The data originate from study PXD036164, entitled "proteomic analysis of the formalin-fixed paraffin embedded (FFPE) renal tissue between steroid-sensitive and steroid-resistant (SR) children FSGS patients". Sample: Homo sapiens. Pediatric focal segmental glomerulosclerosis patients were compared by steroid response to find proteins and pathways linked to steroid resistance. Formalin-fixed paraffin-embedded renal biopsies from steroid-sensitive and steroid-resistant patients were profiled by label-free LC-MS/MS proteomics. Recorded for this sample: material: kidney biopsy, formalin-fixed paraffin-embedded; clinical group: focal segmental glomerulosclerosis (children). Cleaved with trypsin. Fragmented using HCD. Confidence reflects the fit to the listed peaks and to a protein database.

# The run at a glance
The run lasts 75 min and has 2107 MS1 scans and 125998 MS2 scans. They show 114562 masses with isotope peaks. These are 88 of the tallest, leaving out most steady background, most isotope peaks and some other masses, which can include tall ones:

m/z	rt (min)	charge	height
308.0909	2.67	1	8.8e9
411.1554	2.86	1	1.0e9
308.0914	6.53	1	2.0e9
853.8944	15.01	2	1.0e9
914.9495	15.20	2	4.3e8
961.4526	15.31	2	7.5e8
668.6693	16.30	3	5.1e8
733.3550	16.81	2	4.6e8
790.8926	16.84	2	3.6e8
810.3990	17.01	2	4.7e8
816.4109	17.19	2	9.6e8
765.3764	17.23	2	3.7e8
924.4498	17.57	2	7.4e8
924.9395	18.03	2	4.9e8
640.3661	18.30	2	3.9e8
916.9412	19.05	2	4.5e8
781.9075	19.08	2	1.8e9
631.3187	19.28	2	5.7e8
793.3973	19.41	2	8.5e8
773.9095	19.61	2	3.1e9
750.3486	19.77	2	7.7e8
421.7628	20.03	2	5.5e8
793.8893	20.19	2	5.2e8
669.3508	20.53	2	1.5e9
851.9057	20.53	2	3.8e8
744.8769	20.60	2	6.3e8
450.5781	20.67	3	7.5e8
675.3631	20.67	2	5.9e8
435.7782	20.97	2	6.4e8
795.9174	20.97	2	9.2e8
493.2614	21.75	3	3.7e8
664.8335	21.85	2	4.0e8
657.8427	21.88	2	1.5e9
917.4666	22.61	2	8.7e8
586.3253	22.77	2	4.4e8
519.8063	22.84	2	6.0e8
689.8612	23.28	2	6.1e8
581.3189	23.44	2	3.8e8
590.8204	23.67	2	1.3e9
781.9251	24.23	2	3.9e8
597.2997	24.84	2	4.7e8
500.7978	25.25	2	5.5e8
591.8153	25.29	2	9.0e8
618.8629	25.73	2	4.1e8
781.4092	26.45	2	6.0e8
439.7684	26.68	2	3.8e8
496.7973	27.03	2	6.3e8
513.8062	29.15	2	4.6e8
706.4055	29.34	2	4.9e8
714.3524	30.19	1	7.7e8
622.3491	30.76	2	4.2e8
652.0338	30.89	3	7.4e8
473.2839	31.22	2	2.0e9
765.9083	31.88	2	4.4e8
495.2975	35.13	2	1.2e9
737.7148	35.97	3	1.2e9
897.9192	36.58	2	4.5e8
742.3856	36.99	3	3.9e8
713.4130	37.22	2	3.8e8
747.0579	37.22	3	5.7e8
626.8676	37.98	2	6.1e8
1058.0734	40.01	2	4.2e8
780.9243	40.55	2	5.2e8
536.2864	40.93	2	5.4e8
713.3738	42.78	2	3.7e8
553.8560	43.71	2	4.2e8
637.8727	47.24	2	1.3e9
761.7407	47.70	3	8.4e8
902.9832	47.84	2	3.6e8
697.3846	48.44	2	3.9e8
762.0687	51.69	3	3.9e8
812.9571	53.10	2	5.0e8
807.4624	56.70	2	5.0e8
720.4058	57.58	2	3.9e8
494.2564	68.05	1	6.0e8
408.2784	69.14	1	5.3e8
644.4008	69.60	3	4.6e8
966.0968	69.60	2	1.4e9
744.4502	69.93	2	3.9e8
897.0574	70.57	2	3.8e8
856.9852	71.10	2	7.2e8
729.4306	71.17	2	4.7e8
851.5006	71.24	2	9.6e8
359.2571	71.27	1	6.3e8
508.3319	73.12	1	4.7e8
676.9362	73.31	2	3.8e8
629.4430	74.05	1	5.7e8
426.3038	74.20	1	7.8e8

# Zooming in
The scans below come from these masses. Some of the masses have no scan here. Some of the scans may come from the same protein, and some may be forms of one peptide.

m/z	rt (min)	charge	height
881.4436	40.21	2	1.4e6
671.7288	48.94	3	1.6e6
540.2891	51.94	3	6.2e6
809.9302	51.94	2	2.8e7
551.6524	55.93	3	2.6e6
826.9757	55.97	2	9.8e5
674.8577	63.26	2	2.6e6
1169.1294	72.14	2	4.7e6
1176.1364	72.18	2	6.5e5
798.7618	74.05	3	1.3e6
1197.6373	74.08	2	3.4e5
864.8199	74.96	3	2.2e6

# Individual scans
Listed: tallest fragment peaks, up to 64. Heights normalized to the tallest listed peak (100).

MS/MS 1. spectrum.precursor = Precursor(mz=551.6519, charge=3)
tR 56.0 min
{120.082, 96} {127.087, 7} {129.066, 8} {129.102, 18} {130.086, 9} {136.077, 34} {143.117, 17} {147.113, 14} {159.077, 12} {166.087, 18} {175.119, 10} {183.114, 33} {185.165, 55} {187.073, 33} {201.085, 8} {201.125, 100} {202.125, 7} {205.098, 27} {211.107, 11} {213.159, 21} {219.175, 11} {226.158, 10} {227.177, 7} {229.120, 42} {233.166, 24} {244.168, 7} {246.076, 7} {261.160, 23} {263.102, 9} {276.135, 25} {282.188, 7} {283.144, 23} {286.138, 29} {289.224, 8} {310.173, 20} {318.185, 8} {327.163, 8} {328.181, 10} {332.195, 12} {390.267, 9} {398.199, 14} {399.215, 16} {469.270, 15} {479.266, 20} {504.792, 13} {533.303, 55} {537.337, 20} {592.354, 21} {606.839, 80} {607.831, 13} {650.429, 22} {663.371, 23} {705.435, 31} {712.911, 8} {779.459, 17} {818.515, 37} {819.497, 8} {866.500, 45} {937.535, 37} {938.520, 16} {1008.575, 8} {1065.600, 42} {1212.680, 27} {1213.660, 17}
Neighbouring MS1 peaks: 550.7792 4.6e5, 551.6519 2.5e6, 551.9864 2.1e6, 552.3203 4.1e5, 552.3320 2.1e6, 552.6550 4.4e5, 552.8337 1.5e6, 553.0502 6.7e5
Leading candidate: EVVIFGAASELFTK(me)K [0.90]
Source protein: Hydroxymethylglutaryl-CoA lyase, mitochondrial (HMGCL, P35914)
What each peak is: 120.082 = imm F | 129.066 = GA internal | 129.102 = y1-H2O+ | 130.086 = y1-NH3+ | 147.113 = y1+ | 159.077 = AS internal | 185.165 = VI-CO internal | 201.125 = a2+ | 205.098 = FG internal | 211.107 = b2-H2O+ | 213.159 = VI internal | 226.158 = TK(me)-H2O internal | 229.120 = b2+ | 233.166 = IF-CO internal | 244.168 = TK(me) internal | 261.160 = IF internal | 276.135 = FGA internal | 289.224 = y2+ | 310.173 = b3-H2O+ | 328.181 = b3+ | 390.267 = y3+ | 469.270 = y8++ | 504.792 = y9++ | 533.303 = y10++ | 537.337 = y4+ | 606.839 = y11++ | 650.429 = y5+ | 663.371 = y12++ | 712.911 = y13++ | 779.459 = y6+ | 866.500 = y7+ | 937.535 = y8+ | 1008.575 = y9+ | 1065.600 = y10+ | 1212.680 = y11+

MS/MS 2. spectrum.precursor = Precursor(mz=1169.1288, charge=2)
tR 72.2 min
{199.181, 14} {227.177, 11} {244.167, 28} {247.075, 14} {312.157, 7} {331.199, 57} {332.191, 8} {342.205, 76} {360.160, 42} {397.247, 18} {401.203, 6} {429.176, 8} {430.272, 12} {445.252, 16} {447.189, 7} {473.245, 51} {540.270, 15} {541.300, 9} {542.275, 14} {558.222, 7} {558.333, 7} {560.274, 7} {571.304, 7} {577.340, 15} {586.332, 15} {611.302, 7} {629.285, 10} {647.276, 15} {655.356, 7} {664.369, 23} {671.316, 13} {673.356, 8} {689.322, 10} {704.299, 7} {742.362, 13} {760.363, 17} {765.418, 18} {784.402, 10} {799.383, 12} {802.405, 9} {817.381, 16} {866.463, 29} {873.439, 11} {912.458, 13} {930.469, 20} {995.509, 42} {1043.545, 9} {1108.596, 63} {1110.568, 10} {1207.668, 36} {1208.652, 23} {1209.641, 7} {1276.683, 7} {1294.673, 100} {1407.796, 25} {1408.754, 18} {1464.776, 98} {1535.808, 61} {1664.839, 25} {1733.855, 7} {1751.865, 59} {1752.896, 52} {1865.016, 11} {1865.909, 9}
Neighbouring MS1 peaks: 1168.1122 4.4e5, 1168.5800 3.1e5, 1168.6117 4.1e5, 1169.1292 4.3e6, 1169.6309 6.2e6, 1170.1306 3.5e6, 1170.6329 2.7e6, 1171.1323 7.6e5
Leading candidate: LIDMLSEAGLSVIETTSFVSPK [0.99]
Source protein: Hydroxymethylglutaryl-CoA lyase, mitochondrial (HMGCL, P35914)
What each peak is: 199.181 = a2+ | 227.177 = b2+ | 244.167 = y2+ | 247.075 = DM internal | 331.199 = y3+ | 342.205 = b3+ | 360.160 = IDM internal | 401.203 = LSEA internal | 430.272 = y4+ | 445.252 = a4+ | 473.245 = b4+ | 558.333 = a5+ | 577.340 = y5+ | 586.332 = b5+ | 655.356 = b6-H2O+ | 664.369 = y6+ | 673.356 = b6+ | 765.418 = y7+ | 784.402 = b7-H2O+ | 802.405 = b7+ | 866.463 = y8+ | 873.439 = b8+ | 912.458 = b9-H2O+ | 930.469 = b9+ | 995.509 = y9+ | 1043.545 = b10+ | 1108.596 = y10+ | 1207.668 = y11+ | 1276.683 = y12-H2O+ | 1294.673 = y12+ | 1407.796 = y13+ | 1464.776 = y14+ | 1535.808 = y15+ | 1865.016 = y18+

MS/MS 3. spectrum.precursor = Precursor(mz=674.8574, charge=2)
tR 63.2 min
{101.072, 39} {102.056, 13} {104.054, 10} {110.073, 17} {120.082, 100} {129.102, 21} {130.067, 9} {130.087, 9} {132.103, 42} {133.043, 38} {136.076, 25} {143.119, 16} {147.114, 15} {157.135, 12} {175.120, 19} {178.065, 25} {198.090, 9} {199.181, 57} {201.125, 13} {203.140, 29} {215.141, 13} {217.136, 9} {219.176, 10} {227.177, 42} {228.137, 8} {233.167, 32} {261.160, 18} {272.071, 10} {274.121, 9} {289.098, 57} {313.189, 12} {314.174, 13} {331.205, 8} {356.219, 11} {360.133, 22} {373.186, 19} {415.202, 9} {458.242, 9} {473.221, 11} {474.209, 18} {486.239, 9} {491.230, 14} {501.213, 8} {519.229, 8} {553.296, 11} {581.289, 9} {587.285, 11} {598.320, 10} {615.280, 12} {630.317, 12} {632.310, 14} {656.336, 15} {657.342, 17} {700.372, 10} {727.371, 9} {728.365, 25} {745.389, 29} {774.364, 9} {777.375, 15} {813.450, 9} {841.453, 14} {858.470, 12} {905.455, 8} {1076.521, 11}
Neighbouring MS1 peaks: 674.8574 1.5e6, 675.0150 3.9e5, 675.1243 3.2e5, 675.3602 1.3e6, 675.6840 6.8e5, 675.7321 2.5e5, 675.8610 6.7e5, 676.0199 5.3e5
Leading candidate: LLEAGNFIC(cam)QAL [0.99]
Source protein: Hydroxymethylglutaryl-CoA lyase, mitochondrial (HMGCL, P35914)
What each peak is: 101.072 = imm Q | 102.056 = imm E | 120.082 = imm F | 132.103 = y1+ | 133.043 = imm C(cam) | 199.181 = a2+ | 203.140 = y2+ | 227.177 = b2+ | 313.189 = y3-H2O+ | 314.174 = y3-NH3+ | 356.219 = b3+ | 360.133 = C(cam)QA internal | 473.221 = y4-H2O+ | 474.209 = y4-NH3+ | 491.230 = y4+ | 581.289 = b6-NH3+ | 587.285 = y5-NH3+ | 598.320 = b6+ | 727.371 = b7-H2O+ | 728.365 = b7-NH3+ | 745.389 = b7+ | 841.453 = b8-NH3+ | 858.470 = b8+

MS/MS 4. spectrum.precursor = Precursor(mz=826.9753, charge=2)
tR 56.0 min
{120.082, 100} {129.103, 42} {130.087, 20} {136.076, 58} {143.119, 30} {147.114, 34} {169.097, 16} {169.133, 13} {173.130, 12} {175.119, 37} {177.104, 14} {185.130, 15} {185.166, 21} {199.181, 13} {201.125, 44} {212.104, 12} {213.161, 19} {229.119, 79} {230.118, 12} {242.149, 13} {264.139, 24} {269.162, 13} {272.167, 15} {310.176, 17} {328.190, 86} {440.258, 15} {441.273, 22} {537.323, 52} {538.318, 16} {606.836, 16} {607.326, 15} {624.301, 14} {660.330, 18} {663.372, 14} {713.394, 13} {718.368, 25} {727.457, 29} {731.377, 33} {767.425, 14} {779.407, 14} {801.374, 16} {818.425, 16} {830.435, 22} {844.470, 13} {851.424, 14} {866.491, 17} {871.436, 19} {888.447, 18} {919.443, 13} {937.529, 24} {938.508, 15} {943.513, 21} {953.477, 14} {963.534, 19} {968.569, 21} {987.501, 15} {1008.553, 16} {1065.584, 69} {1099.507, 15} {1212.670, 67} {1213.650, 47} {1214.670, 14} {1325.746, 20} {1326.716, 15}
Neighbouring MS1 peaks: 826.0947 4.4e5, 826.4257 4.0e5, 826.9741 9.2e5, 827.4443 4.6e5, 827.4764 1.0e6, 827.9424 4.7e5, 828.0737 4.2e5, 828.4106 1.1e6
Same neutral mass as scan 1, in a different charge state and at about the same time. Recurring here: that scan's y1+, y7+, y8+, y9+, y10+, y11+, y11++ and y12++.
Leading candidate: EVVIFGAASELFTK(me)K [0.65] / EVVIFGAASE(me)LFTKK [0.25]
Source protein: Hydroxymethylglutaryl-CoA lyase, mitochondrial (HMGCL, P35914)
What each peak is (top candidate): 120.082 = imm F | 129.103 = y1-H2O+ | 130.087 = y1-NH3+ | 147.114 = y1+ | 185.166 = VI-CO internal | 201.125 = a2+ | 213.161 = VI internal | 229.119 = b2+ | 310.176 = b3-H2O+ | 328.190 = b3+ | 441.273 = b4+ | 606.836 = y11++ | 663.372 = y12++ | 866.491 = y7+ | 937.529 = y8+ | 1008.553 = y9+ | 1065.584 = y10+ | 1212.670 = y11+ | 1325.746 = y12+

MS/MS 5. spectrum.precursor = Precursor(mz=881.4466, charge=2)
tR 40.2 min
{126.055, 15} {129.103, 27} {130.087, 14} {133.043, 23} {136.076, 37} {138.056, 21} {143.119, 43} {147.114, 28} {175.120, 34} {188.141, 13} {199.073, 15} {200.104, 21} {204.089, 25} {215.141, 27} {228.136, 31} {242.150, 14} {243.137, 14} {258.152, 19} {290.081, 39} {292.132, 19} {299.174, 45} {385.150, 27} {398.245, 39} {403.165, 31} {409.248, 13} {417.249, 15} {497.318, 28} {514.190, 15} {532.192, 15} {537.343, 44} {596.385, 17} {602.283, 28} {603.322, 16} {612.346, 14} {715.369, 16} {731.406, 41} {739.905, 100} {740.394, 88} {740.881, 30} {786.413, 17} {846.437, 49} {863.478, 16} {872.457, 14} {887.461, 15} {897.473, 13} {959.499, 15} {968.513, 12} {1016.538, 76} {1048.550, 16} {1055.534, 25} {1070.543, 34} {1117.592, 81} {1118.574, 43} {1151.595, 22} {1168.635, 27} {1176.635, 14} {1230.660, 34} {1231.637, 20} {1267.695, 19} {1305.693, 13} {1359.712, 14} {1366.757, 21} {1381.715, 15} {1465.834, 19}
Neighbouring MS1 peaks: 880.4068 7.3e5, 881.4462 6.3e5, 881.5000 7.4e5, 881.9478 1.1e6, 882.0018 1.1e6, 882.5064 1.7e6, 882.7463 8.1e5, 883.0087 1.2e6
Leading candidate: EIC(cam)ELTGIDQSVLER [0.99]
Source protein: Unconventional myosin-Ib (MYO1B, O43795)
What each peak is: 133.043 = imm C(cam) | 175.120 = y1+ | 215.141 = a2+ | 243.137 = b2+ | 385.150 = b3-H2O+ | 403.165 = b3+ | 417.249 = y3+ | 514.190 = b4-H2O+ | 731.406 = y6+ | 846.437 = y7+ | 959.499 = y8+ | 1016.538 = y9+ | 1117.592 = y10+ | 1230.660 = y11+ | 1359.712 = y12+

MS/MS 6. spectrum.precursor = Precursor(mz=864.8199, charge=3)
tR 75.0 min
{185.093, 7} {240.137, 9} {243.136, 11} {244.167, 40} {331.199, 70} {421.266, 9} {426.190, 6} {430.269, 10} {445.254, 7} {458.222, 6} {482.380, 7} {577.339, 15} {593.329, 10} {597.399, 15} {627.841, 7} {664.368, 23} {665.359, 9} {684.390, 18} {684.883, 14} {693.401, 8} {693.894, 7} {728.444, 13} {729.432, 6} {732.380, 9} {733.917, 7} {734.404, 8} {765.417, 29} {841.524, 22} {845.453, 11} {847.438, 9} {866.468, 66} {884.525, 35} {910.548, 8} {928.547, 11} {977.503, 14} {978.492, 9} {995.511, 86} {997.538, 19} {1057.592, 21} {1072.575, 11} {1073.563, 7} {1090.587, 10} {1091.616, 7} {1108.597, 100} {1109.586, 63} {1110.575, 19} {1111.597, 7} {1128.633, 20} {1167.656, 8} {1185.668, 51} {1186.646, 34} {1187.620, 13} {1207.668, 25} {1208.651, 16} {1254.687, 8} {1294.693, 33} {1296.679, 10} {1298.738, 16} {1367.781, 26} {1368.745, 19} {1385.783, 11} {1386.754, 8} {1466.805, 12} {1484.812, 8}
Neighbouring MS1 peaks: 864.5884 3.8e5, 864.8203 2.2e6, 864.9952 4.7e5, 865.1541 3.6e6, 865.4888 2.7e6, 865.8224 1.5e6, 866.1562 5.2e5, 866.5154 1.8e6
Compared with scan 2, the neutral mass is about 255.19 Da heavier. Shared peaks include scan 2's y5+, y6+, y7+, y8+, y9+, y10+, y11+ and y12+. Shifted by that mass: that scan's b3+ to 597.399 (b5+ here), b4+ to 728.444 (b6+ here), b5+ to 841.524 (b7+ here), b6+ to 928.547 (b8+ here), b7+ to 1057.592 (b9+ here).
Leading candidate: IK(me)LIDMLSEAGLSVIETTSFVSPK [0.80] / IKLID(me)MLSEAGLSVIETTSFVSPK [0.05]
Source protein: Hydroxymethylglutaryl-CoA lyase, mitochondrial (HMGCL, P35914)
What each peak is (top candidate): 185.093 = SP internal | 243.136 = IE internal | 244.167 = y2+ | 331.199 = y3+ | 421.266 = b7++ | 430.269 = y4+ | 577.339 = y5+ | 593.329 = b11++ | 597.399 = b5+ | 664.368 = y6+ | 684.390 = b13-H2O++ | 684.883 = b13-NH3++ | 693.401 = b13++ | 728.444 = b6+ | 733.917 = b14-H2O++ | 734.404 = b14-NH3++ | 765.417 = y7+ | 841.524 = b7+ | 866.468 = y8+ | 910.548 = b8-H2O+ | 928.547 = b8+ | 977.503 = y9-H2O+ | 978.492 = y9-NH3+ | 995.511 = y9+ | 1057.592 = b9+ | 1073.563 = b20-NH3++ | 1090.587 = y10-H2O+ | 1108.597 = y10+ | 1111.597 = b10-NH3+ | 1128.633 = b10+ | 1167.656 = b11-H2O+ | 1185.668 = b11+ | 1207.668 = y11+ | 1294.693 = y12+ | 1298.738 = b12+ | 1367.781 = b13-H2O+ | 1368.745 = b13-NH3+ | 1385.783 = b13+ | 1466.805 = b14-H2O+ | 1484.812 = b14+

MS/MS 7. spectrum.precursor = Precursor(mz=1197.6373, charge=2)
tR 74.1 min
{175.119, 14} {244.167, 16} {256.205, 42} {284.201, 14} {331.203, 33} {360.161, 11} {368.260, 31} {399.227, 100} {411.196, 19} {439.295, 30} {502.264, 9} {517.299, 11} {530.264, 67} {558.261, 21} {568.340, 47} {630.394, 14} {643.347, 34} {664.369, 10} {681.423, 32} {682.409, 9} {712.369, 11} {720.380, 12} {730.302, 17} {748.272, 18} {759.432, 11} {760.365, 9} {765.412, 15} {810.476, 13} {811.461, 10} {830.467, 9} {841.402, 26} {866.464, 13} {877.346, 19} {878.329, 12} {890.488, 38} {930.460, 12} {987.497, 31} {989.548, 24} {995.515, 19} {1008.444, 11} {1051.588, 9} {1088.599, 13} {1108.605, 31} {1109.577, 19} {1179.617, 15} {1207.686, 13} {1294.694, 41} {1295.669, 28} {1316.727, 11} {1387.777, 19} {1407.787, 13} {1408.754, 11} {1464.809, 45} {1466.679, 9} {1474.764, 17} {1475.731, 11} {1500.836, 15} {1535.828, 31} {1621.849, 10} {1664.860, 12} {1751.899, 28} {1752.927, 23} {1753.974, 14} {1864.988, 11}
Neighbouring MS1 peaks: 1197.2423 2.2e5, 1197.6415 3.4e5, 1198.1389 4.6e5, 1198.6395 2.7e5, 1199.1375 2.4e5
Compared with scan 2, this peptide measures about 57.02 Da heavier. The peaks in common include that scan's y7+, y8+, y9+, y10+, y12+, y13+, y15+ and y18+. Moved by the same mass: scan 2's b2+ to 284.201, b3+ to 399.227, b4+ to 530.264, b5+ to 643.347, b8+ to 930.460.
Leading candidate: (cam)-LIDMLSEAGLSVIETTSFVSPK [0.75]
Source protein: Hydroxymethylglutaryl-CoA lyase, mitochondrial (HMGCL, P35914), if the peptide is right
What each peak is: 244.167 = y2+ | 256.205 = a2+ | 284.201 = b2+ | 331.203 = y3+ | 360.161 = IDM internal | 399.227 = b3+ | 530.264 = b4+ | 643.347 = b5+ | 664.369 = y6+ | 712.369 = b6-H2O+ | 765.412 = y7+ | 841.402 = b7-H2O+ | 866.464 = y8+ | 930.460 = b8+ | 987.497 = b9+ | 995.515 = y9+ | 1108.605 = y10+ | 1294.694 = y12+ | 1407.787 = y13+ | 1464.809 = y14+ | 1535.828 = y15+ | 1664.860 = y16+ | 1751.899 = y17+ | 1864.988 = y18+

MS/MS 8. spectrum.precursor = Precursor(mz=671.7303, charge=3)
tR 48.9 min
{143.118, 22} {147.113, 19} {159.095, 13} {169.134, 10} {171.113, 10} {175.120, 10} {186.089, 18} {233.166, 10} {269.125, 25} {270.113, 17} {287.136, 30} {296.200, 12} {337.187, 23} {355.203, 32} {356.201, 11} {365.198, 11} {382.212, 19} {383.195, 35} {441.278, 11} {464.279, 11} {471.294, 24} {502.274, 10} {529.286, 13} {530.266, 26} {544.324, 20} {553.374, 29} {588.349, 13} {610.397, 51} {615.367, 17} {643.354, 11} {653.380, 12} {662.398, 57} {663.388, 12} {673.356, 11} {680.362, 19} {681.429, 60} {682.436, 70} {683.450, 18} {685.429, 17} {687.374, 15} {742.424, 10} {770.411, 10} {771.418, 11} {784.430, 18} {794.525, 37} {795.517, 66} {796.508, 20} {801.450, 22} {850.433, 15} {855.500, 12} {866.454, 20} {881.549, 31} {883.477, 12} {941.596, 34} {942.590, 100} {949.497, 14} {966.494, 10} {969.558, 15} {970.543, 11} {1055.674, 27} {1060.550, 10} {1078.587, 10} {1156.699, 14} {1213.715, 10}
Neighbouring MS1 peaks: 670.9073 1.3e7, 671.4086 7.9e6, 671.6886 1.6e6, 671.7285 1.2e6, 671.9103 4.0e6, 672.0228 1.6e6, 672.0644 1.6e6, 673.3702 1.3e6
Leading candidate: GIQK(me)FPGINYPVLTPNLK [0.35]
Source protein: Hydroxymethylglutaryl-CoA lyase, mitochondrial (HMGCL, P35914), if the peptide is right
What each peak is: 143.118 = a2+ | 147.113 = y1+ | 171.113 = b2+ | 441.278 = b4+ | 471.294 = y4+ | 588.349 = b5+ | 685.429 = y6+ | 742.424 = b7+ | 855.500 = b8+ | 881.549 = y8+ | 969.558 = b9+

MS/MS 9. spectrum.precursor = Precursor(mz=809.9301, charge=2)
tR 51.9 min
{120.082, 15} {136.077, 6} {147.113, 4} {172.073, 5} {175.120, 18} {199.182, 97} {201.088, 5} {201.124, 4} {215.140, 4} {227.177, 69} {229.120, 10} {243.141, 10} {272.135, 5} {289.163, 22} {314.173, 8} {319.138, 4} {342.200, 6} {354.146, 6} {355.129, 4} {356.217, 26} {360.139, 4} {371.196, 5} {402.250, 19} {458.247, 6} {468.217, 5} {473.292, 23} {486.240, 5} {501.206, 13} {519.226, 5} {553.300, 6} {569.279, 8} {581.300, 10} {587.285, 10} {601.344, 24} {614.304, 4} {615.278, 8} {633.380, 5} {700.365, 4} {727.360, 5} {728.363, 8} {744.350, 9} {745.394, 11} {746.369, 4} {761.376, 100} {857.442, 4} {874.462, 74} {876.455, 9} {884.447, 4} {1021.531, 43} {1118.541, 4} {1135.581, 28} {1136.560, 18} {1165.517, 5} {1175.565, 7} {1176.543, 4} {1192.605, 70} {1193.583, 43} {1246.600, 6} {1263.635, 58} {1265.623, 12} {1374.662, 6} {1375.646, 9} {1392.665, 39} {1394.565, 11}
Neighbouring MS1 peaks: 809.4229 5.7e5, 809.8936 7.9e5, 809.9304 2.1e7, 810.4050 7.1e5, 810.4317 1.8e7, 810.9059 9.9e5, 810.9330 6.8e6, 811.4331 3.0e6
Compared with scan 3, the neutral mass is about 270.15 Da heavier. Recurring here: that scan's b2+, b3+ and b7+. Shifted by that mass: scan 3's y1+ to 402.250 (y3+ here), y2+ to 473.292 (y4+ here), y4+ to 761.376 (y6+ here).
Leading candidate: LLEAGNFIC(cam)QALNR [0.99]
Source protein: Hydroxymethylglutaryl-CoA lyase, mitochondrial (HMGCL, P35914)
What each peak is: 120.082 = imm F | 172.073 = GN internal | 175.120 = y1+ | 199.182 = a2+ | 201.088 = EA internal | 227.177 = b2+ | 272.135 = y2-NH3+ | 289.163 = y2+ | 314.173 = LEA internal | 356.217 = b3+ | 360.139 = C(cam)QA internal | 371.196 = LEAG internal | 402.250 = y3+ | 473.292 = y4+ | 581.300 = b6-NH3+ | 601.344 = y5+ | 728.363 = b7-NH3+ | 744.350 = y6-NH3+ | 745.394 = b7+ | 761.376 = y6+ | 857.442 = y7-NH3+ | 874.462 = y7+ | 1021.531 = y8+ | 1118.541 = y9-NH3+ | 1135.581 = y9+ | 1175.565 = y10-NH3+ | 1192.605 = y10+ | 1246.600 = y11-NH3+ | 1263.635 = y11+ | 1374.662 = y12-H2O+ | 1375.646 = y12-NH3+ | 1392.665 = y12+

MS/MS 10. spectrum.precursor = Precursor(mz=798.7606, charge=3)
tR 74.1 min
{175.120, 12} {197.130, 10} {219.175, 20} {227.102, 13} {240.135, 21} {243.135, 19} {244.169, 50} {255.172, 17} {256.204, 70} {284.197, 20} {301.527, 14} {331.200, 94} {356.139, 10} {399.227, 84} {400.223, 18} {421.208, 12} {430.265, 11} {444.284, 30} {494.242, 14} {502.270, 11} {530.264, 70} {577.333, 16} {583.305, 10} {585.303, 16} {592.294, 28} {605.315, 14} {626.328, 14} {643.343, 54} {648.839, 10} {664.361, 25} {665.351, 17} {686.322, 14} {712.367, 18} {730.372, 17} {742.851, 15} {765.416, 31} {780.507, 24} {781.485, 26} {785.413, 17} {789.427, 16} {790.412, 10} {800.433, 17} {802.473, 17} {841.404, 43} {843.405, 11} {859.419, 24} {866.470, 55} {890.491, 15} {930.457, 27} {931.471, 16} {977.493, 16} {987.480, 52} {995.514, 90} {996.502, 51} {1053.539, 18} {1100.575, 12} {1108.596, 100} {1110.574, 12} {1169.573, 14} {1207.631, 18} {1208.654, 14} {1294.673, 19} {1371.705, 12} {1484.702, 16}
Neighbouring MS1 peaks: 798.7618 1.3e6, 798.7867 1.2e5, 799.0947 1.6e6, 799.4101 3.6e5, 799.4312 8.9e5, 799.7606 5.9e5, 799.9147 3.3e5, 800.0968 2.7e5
Compared with scan 2, this peptide measures about 57.02 Da heavier. The peaks in common include that scan's y4+, y5+, y6+, y7+, y8+, y9+, y10+ and y12+. Shifted by that mass: scan 2's b2+ to 284.197, b3+ to 399.227, b4+ to 530.264, b5+ to 643.343, b6+ to 730.372.
Leading candidate: (cam)-LIDMLSEAGLSVIETTSFVSPK [0.70]
Source protein: Hydroxymethylglutaryl-CoA lyase, mitochondrial (HMGCL, P35914), if the peptide is right
What each peak is: 243.135 = IE internal | 244.169 = y2+ | 256.204 = a2+ | 284.197 = b2+ | 331.200 = y3+ | 399.227 = b3+ | 421.208 = SFVS internal | 430.265 = y4+ | 502.270 = a4+ | 530.264 = b4+ | 577.333 = y5+ | 643.343 = b5+ | 664.361 = y6+ | 712.367 = b6-H2O+ | 730.372 = b6+ | 765.416 = y7+ | 841.404 = b7-H2O+ | 859.419 = b7+ | 866.470 = y8+ | 930.457 = b8+ | 977.493 = y9-H2O+ | 987.480 = b9+ | 995.514 = y9+ | 1100.575 = b10+ | 1108.596 = y10+ | 1169.573 = b11-H2O+ | 1294.673 = y12+

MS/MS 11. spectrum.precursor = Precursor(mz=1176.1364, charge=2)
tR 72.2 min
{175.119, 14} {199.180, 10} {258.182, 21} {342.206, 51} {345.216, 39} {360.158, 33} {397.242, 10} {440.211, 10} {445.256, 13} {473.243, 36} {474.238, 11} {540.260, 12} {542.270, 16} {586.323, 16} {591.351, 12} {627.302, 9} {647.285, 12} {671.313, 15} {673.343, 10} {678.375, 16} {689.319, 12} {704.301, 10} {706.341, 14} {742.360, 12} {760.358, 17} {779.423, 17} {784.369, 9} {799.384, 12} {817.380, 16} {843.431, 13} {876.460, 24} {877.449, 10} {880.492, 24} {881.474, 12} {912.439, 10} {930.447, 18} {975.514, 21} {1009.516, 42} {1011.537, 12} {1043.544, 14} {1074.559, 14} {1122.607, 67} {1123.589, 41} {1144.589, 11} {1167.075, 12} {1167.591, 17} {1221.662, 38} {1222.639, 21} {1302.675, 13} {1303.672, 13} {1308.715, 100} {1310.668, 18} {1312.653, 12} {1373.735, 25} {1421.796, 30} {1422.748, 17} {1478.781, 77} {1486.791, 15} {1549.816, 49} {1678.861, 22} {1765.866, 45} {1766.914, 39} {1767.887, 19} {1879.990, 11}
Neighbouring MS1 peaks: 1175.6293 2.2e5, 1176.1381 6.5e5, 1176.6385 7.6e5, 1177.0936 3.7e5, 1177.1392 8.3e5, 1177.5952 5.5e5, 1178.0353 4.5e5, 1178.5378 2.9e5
Leading candidate: not identified

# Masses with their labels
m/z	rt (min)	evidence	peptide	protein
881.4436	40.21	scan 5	EIC(cam)ELTGIDQSVLER	MYO1B
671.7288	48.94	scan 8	GIQK(me)FPGINYPVLTPNLK (only a guess)	HMGCL, if the peptide is right
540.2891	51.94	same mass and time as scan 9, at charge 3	LLEAGNFIC(cam)QALNR	HMGCL
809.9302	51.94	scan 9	LLEAGNFIC(cam)QALNR	HMGCL
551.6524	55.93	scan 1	EVVIFGAASELFTK(me)K	HMGCL
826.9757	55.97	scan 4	EVVIFGAASELFTK(me)K (site uncertain)	HMGCL
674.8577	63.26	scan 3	LLEAGNFIC(cam)QAL	HMGCL
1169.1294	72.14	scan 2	LIDMLSEAGLSVIETTSFVSPK	HMGCL
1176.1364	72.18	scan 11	unknown	-
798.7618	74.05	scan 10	(cam)-LIDMLSEAGLSVIETTSFVSPK (uncertain)	HMGCL, if the peptide is right
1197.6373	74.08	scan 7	(cam)-LIDMLSEAGLSVIETTSFVSPK (uncertain)	HMGCL, if the peptide is right
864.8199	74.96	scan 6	IK(me)LIDMLSEAGLSVIETTSFVSPK (site uncertain)	HMGCL

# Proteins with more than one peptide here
- Scans 1, 2, 3, 4, 6 and 9: 5 peptides of Hydroxymethylglutaryl-CoA lyase, mitochondrial (HMGCL, P35914). These scans cover residues 57-80, 123-137 and 299-312 of its 325 residues. Scans 7, 8 and 10 may belong here too.